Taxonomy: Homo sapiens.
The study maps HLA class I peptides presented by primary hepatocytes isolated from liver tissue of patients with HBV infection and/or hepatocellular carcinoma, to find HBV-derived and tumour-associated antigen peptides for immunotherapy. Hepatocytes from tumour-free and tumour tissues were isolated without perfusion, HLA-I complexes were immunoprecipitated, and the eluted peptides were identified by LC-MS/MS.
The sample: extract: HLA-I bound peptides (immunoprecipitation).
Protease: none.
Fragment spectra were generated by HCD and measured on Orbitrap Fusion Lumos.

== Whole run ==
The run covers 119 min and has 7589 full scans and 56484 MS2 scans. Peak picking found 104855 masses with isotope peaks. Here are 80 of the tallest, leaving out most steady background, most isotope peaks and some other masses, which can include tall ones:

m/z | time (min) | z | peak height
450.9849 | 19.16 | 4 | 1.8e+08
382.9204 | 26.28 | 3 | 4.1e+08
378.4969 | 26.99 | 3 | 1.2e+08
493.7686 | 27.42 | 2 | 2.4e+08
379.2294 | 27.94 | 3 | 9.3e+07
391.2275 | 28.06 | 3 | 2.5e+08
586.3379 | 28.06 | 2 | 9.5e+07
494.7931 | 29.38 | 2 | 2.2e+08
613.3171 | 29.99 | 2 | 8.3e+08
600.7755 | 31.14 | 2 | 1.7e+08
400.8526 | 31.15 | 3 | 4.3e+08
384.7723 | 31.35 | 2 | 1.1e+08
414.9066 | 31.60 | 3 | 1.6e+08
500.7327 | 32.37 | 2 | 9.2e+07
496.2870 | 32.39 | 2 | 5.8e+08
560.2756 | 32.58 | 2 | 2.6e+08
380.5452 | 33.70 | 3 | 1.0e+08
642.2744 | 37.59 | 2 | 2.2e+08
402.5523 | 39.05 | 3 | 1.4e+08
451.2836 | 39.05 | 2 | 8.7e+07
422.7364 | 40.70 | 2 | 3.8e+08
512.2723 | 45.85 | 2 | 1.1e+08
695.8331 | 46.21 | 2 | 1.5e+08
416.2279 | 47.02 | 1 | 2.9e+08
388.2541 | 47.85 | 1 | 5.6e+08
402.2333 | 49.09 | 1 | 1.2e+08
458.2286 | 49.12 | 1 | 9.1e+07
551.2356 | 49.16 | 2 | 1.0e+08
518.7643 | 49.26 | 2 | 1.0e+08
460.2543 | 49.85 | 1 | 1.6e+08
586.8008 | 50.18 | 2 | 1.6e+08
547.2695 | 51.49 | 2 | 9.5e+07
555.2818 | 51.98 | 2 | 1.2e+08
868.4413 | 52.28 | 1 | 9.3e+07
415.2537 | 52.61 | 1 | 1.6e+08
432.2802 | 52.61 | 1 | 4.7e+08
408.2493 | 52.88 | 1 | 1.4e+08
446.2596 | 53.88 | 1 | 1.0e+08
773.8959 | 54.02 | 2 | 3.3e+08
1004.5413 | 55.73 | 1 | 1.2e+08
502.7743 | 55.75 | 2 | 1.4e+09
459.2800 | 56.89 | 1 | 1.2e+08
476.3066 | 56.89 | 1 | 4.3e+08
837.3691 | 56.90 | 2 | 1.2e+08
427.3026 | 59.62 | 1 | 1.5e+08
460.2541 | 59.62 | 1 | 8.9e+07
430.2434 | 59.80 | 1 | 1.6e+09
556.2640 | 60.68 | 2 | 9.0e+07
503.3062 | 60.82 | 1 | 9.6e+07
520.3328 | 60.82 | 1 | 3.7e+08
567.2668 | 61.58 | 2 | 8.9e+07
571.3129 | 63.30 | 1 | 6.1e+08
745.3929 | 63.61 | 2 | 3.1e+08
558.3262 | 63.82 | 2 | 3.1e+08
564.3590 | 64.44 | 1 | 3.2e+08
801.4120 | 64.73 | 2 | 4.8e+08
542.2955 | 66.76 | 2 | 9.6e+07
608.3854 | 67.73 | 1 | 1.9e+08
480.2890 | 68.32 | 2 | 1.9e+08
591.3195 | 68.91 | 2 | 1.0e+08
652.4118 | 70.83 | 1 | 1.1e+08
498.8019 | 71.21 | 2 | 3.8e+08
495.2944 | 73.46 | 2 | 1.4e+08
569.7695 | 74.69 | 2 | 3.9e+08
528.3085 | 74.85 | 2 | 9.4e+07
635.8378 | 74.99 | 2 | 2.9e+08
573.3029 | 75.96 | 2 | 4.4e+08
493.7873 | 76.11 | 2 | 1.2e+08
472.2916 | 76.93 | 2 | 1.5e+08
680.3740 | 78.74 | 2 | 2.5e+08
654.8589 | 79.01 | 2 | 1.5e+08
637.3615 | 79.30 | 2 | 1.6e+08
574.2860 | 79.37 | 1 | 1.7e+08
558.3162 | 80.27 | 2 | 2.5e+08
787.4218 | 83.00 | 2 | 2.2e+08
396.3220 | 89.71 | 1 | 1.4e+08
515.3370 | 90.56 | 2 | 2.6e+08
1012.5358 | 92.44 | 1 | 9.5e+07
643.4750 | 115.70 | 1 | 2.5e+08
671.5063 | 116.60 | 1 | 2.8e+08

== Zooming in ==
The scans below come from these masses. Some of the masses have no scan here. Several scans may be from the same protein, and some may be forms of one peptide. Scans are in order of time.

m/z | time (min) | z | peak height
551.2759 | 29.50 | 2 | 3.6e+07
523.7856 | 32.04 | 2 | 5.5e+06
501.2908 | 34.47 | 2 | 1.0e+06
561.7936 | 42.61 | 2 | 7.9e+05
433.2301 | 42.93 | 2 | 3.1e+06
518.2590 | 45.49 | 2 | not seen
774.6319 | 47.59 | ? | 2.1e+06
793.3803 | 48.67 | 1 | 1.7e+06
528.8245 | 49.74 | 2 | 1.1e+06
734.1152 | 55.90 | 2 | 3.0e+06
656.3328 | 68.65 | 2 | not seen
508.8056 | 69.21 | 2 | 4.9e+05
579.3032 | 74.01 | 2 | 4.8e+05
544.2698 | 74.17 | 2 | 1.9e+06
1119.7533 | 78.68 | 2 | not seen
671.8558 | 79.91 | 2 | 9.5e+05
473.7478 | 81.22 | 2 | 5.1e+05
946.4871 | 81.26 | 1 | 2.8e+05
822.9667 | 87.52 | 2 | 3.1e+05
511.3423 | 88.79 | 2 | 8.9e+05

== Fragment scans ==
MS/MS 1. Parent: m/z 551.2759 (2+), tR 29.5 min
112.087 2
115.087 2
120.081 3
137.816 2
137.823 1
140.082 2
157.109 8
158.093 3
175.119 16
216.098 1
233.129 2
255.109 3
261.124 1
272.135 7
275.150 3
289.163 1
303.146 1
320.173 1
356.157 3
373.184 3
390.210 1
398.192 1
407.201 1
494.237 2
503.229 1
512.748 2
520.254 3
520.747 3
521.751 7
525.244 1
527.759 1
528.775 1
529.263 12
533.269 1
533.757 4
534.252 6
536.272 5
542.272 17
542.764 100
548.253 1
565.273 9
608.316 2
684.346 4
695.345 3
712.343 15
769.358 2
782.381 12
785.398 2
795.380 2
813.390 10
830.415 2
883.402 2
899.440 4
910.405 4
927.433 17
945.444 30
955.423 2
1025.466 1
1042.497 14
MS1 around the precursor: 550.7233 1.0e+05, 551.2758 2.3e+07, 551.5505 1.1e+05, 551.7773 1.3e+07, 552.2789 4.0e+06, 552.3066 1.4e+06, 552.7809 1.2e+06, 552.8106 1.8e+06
Peaks accounted for: {"y1 +R": 175.12, "y2 +N": 289.16, "y3 +T": 390.21, "y5 +AF": 608.32, "y6 +S": 695.35, "y7 +S": 782.38, "y8 +Y": 945.44, "b2 +RY": 320.17, "b3 +S": 407.20, "b4 +S": 494.24, "b5 +A": 565.27, "b6 +F": 712.34, "b7 +T": 813.39, "b8 +N": 927.43, "y1-H2O": 157.11, "y1-NH3": 158.09, "y2-NH3": 272.14, "y3-NH3": 373.18, "y4-NH3": 520.25, "b2-NH3": 303.15, "b7-H2O": 795.38, "b7-H2O++": 398.19, "b8-NH3": 910.41, "a6": 684.35, "a7": 785.40, "a8": 899.44, "prec-H2O++": 542.27, "prec-NH3++": 542.76, "int(TN)": 216.10, "R-NH3 immonium": 112.09, "F immonium": 120.08}
Best candidate: RYSSAFTNR, firm, 99%
Protein: Dolichyl-diphosphooligosaccharide--protein glycosyltransferase subunit MAGT1 (MAGT1, Q9H0U3)

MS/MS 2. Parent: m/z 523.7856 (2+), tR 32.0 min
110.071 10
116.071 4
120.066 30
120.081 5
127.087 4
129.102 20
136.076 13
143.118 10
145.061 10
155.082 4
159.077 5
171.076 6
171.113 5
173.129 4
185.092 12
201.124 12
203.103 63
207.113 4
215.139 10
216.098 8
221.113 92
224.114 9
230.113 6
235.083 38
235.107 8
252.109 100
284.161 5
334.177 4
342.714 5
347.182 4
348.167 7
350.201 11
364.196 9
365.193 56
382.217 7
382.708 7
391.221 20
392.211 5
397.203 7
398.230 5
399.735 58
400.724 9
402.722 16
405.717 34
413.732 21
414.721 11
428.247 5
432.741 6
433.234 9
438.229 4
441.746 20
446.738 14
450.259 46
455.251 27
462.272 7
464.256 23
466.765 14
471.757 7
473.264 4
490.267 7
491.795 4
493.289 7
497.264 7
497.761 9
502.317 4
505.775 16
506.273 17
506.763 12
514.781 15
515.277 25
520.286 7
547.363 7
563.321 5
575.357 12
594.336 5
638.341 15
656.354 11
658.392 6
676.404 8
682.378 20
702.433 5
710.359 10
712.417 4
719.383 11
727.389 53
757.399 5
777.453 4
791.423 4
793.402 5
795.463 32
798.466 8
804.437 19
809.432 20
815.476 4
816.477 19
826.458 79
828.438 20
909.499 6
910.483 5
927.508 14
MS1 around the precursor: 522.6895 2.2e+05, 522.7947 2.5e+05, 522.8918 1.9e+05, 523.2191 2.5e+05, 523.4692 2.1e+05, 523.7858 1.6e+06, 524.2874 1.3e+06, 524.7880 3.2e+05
Peaks accounted for: {"y1 +T": 120.07, "y2 +T": 221.11, "y4 +AV": 391.22, "y6 +KY": 682.38, "y7 +I": 795.46, "y8++ +H": 466.77, "b2 +NH": 252.11, "b3 +I": 365.19, "b4 +K": 493.29, "b5 +Y": 656.35, "b6 +A": 727.39, "b6++": 364.20, "b7 +V": 826.46, "b7++": 413.73, "b8 +T": 927.51, "b8++": 464.26, "y2-H2O": 203.10, "y7-H2O": 777.45, "b2-NH3": 235.08, "b3-H2O": 347.18, "b3-NH3": 348.17, "b5-H2O": 638.34, "b6-NH3": 710.36, "b7-NH3": 809.43, "b8-H2O": 909.50, "b8-NH3": 910.48, "b8-H2O++": 455.25, "a2": 224.11, "a7": 798.47, "prec-H2O++": 514.78, "prec-NH3++": 515.28, "int(AV-CO)": 143.12, "int(AV)": 171.11, "int(VT-CO)": 173.13, "int(VT)": 201.12, "int(YA-CO)": 207.11, "int(YA)": 235.11, "int(YAV)": 334.18, "int(KYAV)": 462.27, "H immonium": 110.07, "Y immonium": 136.08}
Best candidate: NHIKYAVTT, firm, 99%
Protein: Coatomer subunit alpha (COPA, P53621)

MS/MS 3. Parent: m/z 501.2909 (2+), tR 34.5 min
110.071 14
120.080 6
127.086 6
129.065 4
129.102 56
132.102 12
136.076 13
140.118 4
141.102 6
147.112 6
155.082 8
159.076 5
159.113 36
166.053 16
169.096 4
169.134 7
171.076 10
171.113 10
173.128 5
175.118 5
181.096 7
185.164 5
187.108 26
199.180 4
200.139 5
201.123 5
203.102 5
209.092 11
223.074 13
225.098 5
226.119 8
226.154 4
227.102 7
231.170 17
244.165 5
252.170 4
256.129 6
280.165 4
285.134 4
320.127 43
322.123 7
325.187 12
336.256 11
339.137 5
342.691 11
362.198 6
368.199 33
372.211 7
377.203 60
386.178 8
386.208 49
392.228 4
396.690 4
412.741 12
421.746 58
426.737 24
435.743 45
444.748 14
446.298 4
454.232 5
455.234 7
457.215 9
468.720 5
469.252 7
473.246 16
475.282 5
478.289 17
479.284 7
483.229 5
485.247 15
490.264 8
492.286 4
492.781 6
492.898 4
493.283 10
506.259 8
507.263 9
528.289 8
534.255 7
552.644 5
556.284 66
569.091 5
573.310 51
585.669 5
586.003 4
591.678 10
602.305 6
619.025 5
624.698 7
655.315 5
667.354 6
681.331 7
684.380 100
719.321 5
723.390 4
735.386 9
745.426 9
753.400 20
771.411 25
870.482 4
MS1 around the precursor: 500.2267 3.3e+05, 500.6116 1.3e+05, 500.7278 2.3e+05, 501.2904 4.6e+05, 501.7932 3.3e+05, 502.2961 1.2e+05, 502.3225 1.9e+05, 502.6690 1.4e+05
Peaks accounted for: {"y1 +L": 132.10, "y2 +V": 231.17, "y4 +KS": 446.30, "b3 +NRD": 386.18, "b4 +V": 485.25, "b5 +A": 556.28, "b6 +K": 684.38, "b6++": 342.69, "b7 +S": 771.41, "b7++": 386.21, "b8 +V": 870.48, "b8++": 435.74, "b6-NH3": 667.35, "b7-H2O": 753.40, "b7-H2O++": 377.20, "b8-H2O++": 426.74, "a5": 528.29, "prec-H2O++": 492.29, "prec-NH3++": 492.78}
Best candidate: NRDVAKSVL, good, 90%
Protein: BTB/POZ domain-containing protein 10 (BTBD10, Q9BSF8)

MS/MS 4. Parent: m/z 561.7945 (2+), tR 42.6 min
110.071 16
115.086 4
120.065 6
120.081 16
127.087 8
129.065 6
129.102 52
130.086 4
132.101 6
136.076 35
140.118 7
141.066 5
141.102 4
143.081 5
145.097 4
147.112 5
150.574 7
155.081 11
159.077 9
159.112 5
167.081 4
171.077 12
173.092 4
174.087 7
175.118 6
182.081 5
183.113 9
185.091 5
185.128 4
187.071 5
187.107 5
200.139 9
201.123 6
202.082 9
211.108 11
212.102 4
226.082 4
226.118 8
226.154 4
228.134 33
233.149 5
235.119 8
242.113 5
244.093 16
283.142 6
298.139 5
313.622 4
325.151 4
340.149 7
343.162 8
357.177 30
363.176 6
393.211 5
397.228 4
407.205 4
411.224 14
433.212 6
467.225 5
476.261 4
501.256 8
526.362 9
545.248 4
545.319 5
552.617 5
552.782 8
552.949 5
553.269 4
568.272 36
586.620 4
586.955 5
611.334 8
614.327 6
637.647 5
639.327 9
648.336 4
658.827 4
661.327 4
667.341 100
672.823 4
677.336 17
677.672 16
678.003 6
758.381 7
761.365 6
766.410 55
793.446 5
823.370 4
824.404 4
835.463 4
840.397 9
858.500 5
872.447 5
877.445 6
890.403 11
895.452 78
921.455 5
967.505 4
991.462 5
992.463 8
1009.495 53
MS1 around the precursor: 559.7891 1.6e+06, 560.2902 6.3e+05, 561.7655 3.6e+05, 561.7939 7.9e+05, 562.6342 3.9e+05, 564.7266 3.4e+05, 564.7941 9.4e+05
Peaks accounted for: {"y1 +Y": 182.08, "y3 +RE": 467.23, "y4 +T": 568.27, "y5 +V": 667.34, "y6 +V": 766.41, "y7 +E": 895.45, "y8 +N": 1009.50, "b2 +IN": 228.13, "b3 +E": 357.18, "y7-H2O": 877.45, "y8-NH3": 992.46, "b2-NH3": 211.11, "b3-NH3": 340.15, "a2": 200.14, "int(VT-H2O)": 183.11, "int(VT)": 201.12, "int(NE-H2O)": 226.08, "int(NE)": 244.09, "int(NEV-H2O)": 325.15, "int(NEV)": 343.16, "Y immonium": 136.08}
Best candidate: INEVVTREY, firm, 99%
Protein: Large ribosomal subunit protein eL31 (RPL31, P62899)

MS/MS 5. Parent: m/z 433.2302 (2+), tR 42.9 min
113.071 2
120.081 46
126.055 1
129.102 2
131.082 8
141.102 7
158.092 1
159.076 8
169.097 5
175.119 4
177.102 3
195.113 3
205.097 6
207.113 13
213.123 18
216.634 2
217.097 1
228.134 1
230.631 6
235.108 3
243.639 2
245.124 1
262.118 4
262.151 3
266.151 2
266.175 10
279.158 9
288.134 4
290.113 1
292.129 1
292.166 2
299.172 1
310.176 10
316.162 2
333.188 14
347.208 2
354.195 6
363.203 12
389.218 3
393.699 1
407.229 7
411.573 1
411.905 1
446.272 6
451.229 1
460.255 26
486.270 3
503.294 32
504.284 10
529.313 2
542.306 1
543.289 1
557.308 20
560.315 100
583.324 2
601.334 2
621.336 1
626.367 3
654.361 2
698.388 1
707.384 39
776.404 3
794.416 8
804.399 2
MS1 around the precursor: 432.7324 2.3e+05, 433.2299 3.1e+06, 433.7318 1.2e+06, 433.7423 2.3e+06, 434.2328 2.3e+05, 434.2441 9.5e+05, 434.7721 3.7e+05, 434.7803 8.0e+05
Peaks accounted for: {"y1 +R": 175.12, "y2 +S": 262.15, "y3 +A": 333.19, "y4 +L": 446.27, "y5 +G": 503.29, "y6 +G": 560.32, "y7 +F": 707.38, "y7++": 354.20, "y8 +S": 794.42, "b2 +AS": 159.08, "y1-NH3": 158.09, "y2-NH3": 245.12, "y3-NH3": 316.16, "y5-NH3": 486.27, "y5-NH3++": 243.64, "y6-H2O": 542.31, "y6-NH3": 543.29, "y8-H2O": 776.40, "b3-H2O": 288.13, "a2": 131.08, "int(FG-CO)": 177.10, "int(FG)": 205.10, "int(SF-CO)": 207.11, "int(SF-H2O)": 217.10, "int(GGL)": 228.13, "int(SF)": 235.11, "int(FGG)": 262.12, "int(SFG)": 292.13, "int(GGLA)": 299.17, "F immonium": 120.08}
Best candidate: ASFGGLASR, firm, 99%
Protein: Glutathione synthetase (GSS, P48637)

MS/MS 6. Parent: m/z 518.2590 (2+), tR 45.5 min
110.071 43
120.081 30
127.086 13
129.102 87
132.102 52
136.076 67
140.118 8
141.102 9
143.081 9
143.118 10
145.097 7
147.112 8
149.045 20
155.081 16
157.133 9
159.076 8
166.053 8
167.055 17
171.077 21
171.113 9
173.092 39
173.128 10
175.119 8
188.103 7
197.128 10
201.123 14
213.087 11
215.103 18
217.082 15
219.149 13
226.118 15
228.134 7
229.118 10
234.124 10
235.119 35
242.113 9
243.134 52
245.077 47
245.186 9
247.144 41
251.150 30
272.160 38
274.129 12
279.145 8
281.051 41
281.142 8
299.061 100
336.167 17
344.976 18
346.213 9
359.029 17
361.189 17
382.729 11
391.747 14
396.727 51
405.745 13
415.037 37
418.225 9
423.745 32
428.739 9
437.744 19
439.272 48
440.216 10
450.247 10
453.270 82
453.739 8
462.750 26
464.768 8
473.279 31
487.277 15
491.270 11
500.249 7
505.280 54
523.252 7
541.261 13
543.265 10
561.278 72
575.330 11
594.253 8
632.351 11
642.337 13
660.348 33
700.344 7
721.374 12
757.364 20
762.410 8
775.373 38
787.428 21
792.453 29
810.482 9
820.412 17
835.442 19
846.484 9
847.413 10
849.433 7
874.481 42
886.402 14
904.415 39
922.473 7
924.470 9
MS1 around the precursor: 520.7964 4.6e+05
Peaks accounted for: {"y1 +L": 132.10, "y6": 700.34, "b2 +HP": 235.12, "b3 +T": 336.17, "b5 +PQ": 561.28, "b5++": 281.14, "b6 +V": 660.35, "b7 +D": 775.37, "b8 +E": 904.42, "y2-H2O": 243.13, "b5-H2O": 543.27, "b6-H2O": 642.34, "b7-H2O": 757.36, "b8-H2O": 886.40, "a6": 632.35, "int(PQVD)": 440.22, "H immonium": 110.07}
Best candidate: HPTPQVDEL, firm, 99%
Protein: BTB/POZ domain-containing protein 10 (BTBD10, Q9BSF8)

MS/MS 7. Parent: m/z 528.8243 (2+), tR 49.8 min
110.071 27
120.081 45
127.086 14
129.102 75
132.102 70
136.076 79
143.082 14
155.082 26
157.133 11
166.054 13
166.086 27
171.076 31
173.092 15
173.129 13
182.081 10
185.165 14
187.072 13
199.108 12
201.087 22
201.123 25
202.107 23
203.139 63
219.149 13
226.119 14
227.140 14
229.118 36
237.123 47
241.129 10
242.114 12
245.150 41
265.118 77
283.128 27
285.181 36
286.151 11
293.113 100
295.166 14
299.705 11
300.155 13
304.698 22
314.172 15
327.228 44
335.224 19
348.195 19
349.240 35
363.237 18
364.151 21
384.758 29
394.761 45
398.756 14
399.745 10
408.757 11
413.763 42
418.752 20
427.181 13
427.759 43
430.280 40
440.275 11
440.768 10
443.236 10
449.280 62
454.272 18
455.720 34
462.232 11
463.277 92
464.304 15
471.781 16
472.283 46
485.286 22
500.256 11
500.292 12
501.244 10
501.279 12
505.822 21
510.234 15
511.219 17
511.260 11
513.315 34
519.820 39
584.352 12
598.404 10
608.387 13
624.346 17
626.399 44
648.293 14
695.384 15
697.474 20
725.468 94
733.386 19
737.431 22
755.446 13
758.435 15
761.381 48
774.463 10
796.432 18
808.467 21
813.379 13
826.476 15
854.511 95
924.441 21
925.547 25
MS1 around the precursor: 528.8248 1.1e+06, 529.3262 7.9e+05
Peaks accounted for: {"y1 +L": 132.10, "y2 +A": 203.14, "y8++": 464.30, "b2 +ER": 286.15, "b4 +VK": 513.32, "b5 +I": 626.40, "b6 +V": 725.47, "b6++": 363.24, "b7 +E": 854.51, "b7++": 427.76, "b8 +A": 925.55, "b8++": 463.28, "y3-H2O": 314.17, "b5-H2O": 608.39, "b5-H2O++": 304.70, "b7-H2O++": 418.75, "b8-H2O++": 454.27, "a5": 598.40, "a6": 697.47, "prec-H2O++": 519.82, "int(VEA)": 300.16}
Best candidate: ERVKIVEAL, firm, 99%
Protein: RB1-inducible coiled-coil protein 1 (RB1CC1, Q8TDY2)

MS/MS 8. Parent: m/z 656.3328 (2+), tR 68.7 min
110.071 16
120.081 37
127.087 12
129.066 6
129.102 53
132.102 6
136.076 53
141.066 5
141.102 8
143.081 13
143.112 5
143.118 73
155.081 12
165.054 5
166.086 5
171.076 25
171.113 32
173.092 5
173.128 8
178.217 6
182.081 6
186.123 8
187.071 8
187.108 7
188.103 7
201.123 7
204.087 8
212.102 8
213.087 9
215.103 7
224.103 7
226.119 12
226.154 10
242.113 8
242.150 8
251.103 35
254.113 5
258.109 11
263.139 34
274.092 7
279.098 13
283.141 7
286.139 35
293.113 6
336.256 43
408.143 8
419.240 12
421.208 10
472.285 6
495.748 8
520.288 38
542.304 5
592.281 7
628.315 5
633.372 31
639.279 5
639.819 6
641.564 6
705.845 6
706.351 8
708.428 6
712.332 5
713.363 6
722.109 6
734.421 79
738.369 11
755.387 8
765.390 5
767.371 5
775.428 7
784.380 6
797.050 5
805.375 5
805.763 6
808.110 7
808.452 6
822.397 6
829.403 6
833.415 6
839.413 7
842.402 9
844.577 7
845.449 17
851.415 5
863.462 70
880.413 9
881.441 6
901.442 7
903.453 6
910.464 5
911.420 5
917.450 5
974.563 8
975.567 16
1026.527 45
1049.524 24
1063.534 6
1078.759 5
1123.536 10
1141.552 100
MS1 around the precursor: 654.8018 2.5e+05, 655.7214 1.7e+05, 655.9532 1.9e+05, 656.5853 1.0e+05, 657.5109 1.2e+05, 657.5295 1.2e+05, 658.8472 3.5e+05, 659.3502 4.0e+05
Peaks accounted for: {"y1 +F": 166.09, "y2 +P": 263.14, "y3 +R": 419.24, "y4 +T": 520.29, "y5 +L": 633.37, "y6 +T": 734.42, "y7 +E": 863.46, "y8 +Y": 1026.53, "y9 +D": 1141.55, "b2 +AV": 171.11, "b3 +D": 286.14, "b9": 1049.52, "y7-H2O": 845.45, "y9-H2O": 1123.54, "a2": 143.12, "int(VD-CO)": 187.11, "int(VD)": 215.10, "int(DY-CO)": 251.10, "int(DY)": 279.10, "int(YE)": 293.11, "int(DYE)": 408.14, "int(TLTR)": 472.29, "F immonium": 120.08, "Y immonium": 136.08}
Best candidate: AVDYETLTRPF, firm, 99%
Protein: Small ribosomal subunit protein mS34 (MRPS34, P82930)

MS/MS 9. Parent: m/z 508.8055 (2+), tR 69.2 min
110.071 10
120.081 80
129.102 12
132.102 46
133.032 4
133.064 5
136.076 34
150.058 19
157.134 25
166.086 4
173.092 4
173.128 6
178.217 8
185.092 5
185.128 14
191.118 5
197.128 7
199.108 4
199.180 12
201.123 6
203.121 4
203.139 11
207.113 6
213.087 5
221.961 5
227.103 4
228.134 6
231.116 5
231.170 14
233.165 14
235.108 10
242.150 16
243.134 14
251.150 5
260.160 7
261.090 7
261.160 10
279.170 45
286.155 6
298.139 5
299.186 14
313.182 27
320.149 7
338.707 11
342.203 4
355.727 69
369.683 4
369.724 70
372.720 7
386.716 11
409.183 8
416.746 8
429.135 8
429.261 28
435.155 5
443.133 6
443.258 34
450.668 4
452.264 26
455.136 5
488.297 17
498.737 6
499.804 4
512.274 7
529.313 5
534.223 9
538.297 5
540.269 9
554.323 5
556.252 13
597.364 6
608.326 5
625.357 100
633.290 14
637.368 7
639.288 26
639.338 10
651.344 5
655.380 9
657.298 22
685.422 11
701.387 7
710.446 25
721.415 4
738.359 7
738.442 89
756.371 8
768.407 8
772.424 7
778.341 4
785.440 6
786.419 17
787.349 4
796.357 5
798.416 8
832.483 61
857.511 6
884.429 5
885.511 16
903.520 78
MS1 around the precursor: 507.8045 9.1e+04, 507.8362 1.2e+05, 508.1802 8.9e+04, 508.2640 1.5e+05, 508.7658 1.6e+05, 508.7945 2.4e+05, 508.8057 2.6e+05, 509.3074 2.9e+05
Peaks accounted for: {"y1 +L": 132.10, "y2 +F": 279.17, "y4 +HL": 529.31, "y6 +FR": 832.48, "y6++": 416.75, "y7 +A": 903.52, "y7++": 452.26, "b2 +IA": 185.13, "b4 +FR": 488.30, "b5 +H": 625.36, "b5++": 313.18, "b6 +L": 738.44, "b6++": 369.72, "b7 +F": 885.51, "b7++": 443.26, "y2-H2O": 261.16, "b5-NH3": 608.33, "b6-NH3": 721.42, "a2": 157.13, "a5": 597.36, "a6": 710.45, "a7": 857.51, "prec-H2O++": 499.80, "int(HL)": 251.15, "int(AFRH)": 512.27, "int(FRHL)": 554.32, "H immonium": 110.07, "F immonium": 120.08}
Best candidate: IAFRHLFL, firm, 99%
Protein: Mucolipin-1 (MCOLN1, Q9GZU1)

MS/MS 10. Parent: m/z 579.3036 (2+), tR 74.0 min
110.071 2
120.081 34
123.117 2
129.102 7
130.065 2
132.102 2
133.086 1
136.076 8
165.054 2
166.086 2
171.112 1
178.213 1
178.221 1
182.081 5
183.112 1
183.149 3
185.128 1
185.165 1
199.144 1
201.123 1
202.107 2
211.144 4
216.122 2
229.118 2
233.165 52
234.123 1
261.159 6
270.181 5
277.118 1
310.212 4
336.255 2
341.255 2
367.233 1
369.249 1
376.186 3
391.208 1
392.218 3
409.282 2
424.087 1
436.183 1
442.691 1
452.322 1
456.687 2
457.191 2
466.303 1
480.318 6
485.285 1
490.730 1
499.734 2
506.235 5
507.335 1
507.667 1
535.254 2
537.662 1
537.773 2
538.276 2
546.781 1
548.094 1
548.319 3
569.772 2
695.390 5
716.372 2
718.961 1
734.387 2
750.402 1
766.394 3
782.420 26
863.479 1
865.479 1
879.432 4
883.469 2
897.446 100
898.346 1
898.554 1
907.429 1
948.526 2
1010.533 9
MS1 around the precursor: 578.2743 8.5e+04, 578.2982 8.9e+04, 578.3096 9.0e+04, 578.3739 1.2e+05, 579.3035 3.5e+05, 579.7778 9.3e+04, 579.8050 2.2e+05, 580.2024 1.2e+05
Peaks accounted for: {"y1 +Y": 182.08, "y3 +PL": 392.22, "y4 +R": 548.32, "y5 +F": 695.39, "y6 +S": 782.42, "y7 +D": 897.45, "y8 +I": 1010.53, "b2 +FI": 261.16, "b3 +D": 376.19, "b6 +SFR": 766.39, "y7-H2O": 879.43, "a2": 233.17, "int(PL-CO)": 183.15, "int(ID-CO)": 201.12, "int(PL)": 211.14, "int(ID)": 229.12, "int(SFR)": 391.21, "int(DSFR)": 506.24, "F immonium": 120.08, "Y immonium": 136.08}
Best candidate: FIDSFRPLY, firm, 99%
Protein: Translocation protein SEC62 (SEC62, Q99442)

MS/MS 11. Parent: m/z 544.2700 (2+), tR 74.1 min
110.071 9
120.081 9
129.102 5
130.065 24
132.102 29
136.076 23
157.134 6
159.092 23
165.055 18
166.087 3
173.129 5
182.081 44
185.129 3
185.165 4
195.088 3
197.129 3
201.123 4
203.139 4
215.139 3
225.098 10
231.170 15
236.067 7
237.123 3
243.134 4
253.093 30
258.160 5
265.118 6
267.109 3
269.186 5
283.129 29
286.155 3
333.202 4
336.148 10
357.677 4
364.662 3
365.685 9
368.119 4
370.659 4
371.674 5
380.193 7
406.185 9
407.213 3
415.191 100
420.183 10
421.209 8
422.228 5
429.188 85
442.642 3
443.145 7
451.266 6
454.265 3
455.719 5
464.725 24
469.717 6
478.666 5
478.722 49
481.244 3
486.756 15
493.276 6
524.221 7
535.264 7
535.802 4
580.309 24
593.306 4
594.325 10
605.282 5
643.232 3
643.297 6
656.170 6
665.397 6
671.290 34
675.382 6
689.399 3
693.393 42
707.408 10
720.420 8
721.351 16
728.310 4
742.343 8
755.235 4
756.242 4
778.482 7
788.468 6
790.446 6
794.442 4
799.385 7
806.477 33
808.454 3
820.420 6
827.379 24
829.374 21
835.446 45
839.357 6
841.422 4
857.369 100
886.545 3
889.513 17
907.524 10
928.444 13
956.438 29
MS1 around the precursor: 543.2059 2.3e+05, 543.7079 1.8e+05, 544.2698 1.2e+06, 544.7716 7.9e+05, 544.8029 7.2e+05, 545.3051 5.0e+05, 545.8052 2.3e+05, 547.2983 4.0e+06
Peaks accounted for: {"y1 +L": 132.10, "y2 +V": 231.17, "y5 +RFW": 720.42, "y6 +D": 835.45, "y7++ +H": 486.76, "b2 +DH": 253.09, "b3 +D": 368.12, "b4 +R": 524.22, "b5 +F": 671.29, "b5++": 336.15, "b6 +W": 857.37, "b6++": 429.19, "b7 +V": 956.44, "b7++": 478.72, "b6-H2O": 839.36, "b6-H2O++": 420.18, "b7-H2O++": 469.72, "a2": 225.10, "a5": 643.30, "a6": 829.37, "a7": 928.44, "prec-H2O++": 535.26, "int(WV-CO)": 258.16, "int(WV)": 286.16, "int(DRFW)": 605.28, "H immonium": 110.07, "F immonium": 120.08, "W immonium": 159.09}
Best candidate: DHDRFWVL, firm, 99%
Protein: Coatomer subunit alpha (COPA, P53621)

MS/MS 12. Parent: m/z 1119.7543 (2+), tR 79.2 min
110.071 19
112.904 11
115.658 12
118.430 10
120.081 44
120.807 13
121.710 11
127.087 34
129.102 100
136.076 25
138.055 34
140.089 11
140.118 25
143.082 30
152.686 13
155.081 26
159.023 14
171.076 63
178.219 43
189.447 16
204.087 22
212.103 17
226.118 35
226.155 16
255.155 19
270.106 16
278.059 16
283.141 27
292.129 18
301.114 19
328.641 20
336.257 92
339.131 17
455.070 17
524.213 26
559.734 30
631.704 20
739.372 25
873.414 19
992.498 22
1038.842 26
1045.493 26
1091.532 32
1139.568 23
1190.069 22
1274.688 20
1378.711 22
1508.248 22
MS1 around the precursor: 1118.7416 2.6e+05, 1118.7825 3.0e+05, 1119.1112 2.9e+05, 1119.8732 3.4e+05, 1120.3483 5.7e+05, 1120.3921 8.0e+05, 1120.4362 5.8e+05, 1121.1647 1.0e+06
Peaks accounted for: none made
Best candidate: not identified

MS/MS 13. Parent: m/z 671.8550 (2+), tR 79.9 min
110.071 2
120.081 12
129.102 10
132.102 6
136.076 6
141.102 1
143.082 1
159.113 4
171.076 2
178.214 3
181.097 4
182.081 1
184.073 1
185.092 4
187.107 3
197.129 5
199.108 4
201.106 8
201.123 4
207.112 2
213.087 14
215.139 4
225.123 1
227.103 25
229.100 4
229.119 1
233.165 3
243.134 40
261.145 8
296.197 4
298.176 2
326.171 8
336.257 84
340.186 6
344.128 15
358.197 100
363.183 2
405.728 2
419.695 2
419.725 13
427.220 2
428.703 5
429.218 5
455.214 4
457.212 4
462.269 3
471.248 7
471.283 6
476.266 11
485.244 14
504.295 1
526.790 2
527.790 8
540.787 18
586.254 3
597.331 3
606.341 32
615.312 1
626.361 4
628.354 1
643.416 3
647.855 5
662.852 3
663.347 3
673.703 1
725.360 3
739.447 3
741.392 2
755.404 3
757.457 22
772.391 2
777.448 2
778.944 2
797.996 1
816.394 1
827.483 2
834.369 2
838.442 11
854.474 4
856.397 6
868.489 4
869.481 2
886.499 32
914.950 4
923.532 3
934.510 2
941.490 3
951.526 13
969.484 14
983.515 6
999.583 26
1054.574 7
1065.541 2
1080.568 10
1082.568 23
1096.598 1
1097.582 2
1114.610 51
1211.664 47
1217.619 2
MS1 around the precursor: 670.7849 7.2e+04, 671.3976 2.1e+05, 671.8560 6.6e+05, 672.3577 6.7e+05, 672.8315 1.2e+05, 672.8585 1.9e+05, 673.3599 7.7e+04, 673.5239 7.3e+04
Peaks accounted for: {"y1 +L": 132.10, "y2 +E": 261.15, "y5 +RLI": 643.42, "y6 +N": 757.46, "y7 +E": 886.50, "y8 +L": 999.58, "y9 +D": 1114.61, "y10 +P": 1211.66, "y10++": 606.34, "b2 +MP": 229.10, "b3 +D": 344.13, "b4 +L": 457.21, "b5 +E": 586.25, "b7 +NR": 856.40, "b7++": 428.70, "b8 +L": 969.48, "b8++": 485.24, "b9 +I": 1082.57, "y2-H2O": 243.13, "y6-H2O": 739.45, "y7-H2O": 868.49, "y7-NH3": 869.48, "y9-H2O": 1096.60, "y9-NH3": 1097.58, "y10-H2O++": 597.33, "b7-H2O++": 419.70, "b9-NH3": 1065.54, "a2": 201.11, "a4": 429.22, "a8": 941.49, "a9": 1054.57, "prec-H2O++": 662.85, "prec-NH3++": 663.35, "int(PD-CO)": 185.09, "int(DL-CO)": 201.12, "int(PD)": 213.09, "int(DL)": 229.12, "int(PDL)": 326.17, "int(PDLE)": 455.21, "int(PDLENR)": 725.36}
Best candidate: MPDLENRLIEL, firm, 99%
Protein: Beta-2-syntrophin (SNTB2, Q13425)

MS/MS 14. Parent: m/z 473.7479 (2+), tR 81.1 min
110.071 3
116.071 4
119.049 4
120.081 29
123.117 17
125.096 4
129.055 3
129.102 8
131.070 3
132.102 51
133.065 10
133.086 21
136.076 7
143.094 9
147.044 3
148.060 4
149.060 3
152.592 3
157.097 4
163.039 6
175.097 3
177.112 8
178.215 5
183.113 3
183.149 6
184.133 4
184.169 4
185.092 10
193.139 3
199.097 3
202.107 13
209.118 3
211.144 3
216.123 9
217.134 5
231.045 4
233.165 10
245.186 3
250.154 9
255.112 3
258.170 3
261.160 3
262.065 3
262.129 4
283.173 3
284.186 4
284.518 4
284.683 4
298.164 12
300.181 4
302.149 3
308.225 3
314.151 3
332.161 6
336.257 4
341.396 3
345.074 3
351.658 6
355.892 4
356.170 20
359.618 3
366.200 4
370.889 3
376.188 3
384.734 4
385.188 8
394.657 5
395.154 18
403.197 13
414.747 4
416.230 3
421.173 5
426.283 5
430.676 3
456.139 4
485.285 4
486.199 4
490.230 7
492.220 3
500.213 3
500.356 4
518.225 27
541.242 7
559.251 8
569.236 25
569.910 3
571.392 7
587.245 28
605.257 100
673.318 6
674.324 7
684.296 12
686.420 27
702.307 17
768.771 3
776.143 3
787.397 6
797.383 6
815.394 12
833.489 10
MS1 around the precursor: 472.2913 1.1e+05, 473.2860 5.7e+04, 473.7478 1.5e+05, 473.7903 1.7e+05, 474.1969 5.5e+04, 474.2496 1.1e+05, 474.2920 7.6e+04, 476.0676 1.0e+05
Peaks accounted for: {"y1 +L": 132.10, "y2 +L": 245.19, "b2 +SP": 185.09, "b3 +F": 332.16, "b5 +GT": 490.23, "b6 +D": 605.26, "b7 +P": 702.31, "b8 +L": 815.39, "b3-H2O": 314.15, "b6-H2O": 587.25, "b7-H2O": 684.30, "b8-H2O": 797.38, "a2": 157.10, "a8": 787.40, "int(PFG)": 302.15, "int(PFGT)": 403.20, "int(FGTD)": 421.17, "int(PFGTD)": 518.23, "F immonium": 120.08}
Best candidate: SPFGTDPLL, good, 95%
Protein: Transcription factor EC (TFEC, O14948)

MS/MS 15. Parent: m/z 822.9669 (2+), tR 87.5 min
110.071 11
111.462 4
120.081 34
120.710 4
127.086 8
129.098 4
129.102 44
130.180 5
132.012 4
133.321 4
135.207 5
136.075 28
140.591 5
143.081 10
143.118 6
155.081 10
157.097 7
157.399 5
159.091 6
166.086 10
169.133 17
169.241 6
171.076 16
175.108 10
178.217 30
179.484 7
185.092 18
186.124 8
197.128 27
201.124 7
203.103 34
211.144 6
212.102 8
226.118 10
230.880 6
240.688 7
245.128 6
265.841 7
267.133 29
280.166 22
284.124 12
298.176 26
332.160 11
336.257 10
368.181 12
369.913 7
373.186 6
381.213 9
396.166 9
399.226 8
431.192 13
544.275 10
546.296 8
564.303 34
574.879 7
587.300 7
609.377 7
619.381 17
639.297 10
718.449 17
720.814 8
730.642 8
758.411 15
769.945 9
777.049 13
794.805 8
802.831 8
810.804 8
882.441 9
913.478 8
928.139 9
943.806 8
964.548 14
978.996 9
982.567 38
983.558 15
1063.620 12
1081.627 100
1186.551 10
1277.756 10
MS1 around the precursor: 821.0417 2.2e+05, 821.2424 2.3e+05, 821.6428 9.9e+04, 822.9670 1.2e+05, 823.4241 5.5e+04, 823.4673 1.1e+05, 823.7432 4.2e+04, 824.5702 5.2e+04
Peaks accounted for: {"y1 +F": 166.09, "y2 +T": 267.13, "y3 +T": 368.18, "y5 +PV": 564.30, "b5": 619.38, "b6 +V": 718.45, "b8 +TY": 982.57, "b9 +V": 1081.63, "b11 +PV": 1277.76, "y5-H2O": 546.30, "b8-H2O": 964.55, "b9-H2O": 1063.62, "int(PVT-H2O)": 280.17, "int(PVT)": 298.18, "int(PVTT)": 399.23, "F immonium": 120.08, "Y immonium": 136.08}
Best candidate: KLYTLVTYVPVTTF, firm, 99%
Protein: Large ribosomal subunit protein eL31 (RPL31, P62899)

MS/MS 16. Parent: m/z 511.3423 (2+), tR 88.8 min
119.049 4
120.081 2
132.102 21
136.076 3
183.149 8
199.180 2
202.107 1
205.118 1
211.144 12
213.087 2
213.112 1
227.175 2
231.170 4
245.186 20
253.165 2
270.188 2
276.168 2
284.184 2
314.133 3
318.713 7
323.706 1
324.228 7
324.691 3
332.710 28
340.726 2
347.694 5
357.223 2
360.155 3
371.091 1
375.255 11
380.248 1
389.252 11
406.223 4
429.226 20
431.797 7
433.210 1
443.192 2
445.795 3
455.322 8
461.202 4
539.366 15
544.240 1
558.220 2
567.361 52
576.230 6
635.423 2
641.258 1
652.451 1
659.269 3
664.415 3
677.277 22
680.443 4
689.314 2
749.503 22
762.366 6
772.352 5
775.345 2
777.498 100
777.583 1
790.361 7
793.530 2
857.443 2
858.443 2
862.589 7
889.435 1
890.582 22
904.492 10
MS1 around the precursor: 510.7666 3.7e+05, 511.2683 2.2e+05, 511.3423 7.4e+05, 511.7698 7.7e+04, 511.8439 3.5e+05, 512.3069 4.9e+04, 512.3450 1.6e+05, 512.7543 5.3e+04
Peaks accounted for: {"y1 +L": 132.10, "y2 +L": 245.19, "y4 +PL": 455.32, "b3 +LRS": 357.22, "b5 +PI": 567.36, "b5++": 284.18, "b6 +P": 664.42, "b6++": 332.71, "b7 +L": 777.50, "b7++": 389.25, "b8 +L": 890.58, "b8++": 445.80, "y2-H2O": 227.18, "b2-NH3": 253.17, "b6-H2O++": 323.71, "b7-H2O++": 380.25, "a5": 539.37, "a7": 749.50, "a8": 862.59, "int(PI-CO)": 183.15, "int(PI)": 211.14, "int(IPL)": 324.23}
Best candidate: LRSPIPLLL, good, 85% or IPSRLPLLL, speculative, 15%
Protein: Uncharacterized protein C1orf54 (C1orf54, Q8WWF1)

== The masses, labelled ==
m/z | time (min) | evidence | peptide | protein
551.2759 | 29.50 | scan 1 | RYSSAFTNR | MAGT1
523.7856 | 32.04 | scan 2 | NHIKYAVTT | COPA
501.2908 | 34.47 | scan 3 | NRDVAKSVL | BTBD10
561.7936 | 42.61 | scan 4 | INEVVTREY | RPL31
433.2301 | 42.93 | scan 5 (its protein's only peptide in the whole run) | ASFGGLASR | GSS (rests on one peptide)
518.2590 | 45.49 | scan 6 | HPTPQVDEL | BTBD10
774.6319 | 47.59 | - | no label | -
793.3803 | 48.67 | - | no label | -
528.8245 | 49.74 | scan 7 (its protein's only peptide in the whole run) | ERVKIVEAL | RB1CC1 (rests on one peptide)
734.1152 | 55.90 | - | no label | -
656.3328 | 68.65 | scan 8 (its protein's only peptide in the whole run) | AVDYETLTRPF | MRPS34 (rests on one peptide)
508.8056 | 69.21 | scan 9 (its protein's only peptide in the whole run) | IAFRHLFL | MCOLN1 (rests on one peptide)
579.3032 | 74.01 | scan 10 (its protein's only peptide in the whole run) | FIDSFRPLY | SEC62 (rests on one peptide)
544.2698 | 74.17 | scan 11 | DHDRFWVL | COPA
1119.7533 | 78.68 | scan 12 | no label | -
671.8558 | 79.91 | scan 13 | MPDLENRLIEL | SNTB2
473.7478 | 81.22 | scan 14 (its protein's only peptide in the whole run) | SPFGTDPLL | TFEC (rests on one peptide)
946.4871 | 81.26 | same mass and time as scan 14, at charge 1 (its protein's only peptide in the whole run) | SPFGTDPLL | TFEC (rests on one peptide)
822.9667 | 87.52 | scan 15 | KLYTLVTYVPVTTF | RPL31
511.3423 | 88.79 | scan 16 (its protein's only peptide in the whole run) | LRSPIPLLL | C1orf54 (rests on one peptide)

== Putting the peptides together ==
- Scans 2 and 11: 2 peptides of Coatomer subunit alpha (COPA, P53621). These scans cover residues 290-297 and 547-555 of its 1224 residues.
- Scans 3 and 6: 2 peptides of BTB/POZ domain-containing protein 10 (BTBD10, Q9BSF8). These scans cover residues 351-359 and 444-452 of its 475 residues.
- Scans 4 and 15: 2 peptides of Large ribosomal subunit protein eL31 (RPL31, P62899). These scans cover residues 17-25 and 101-114 of its 125 residues.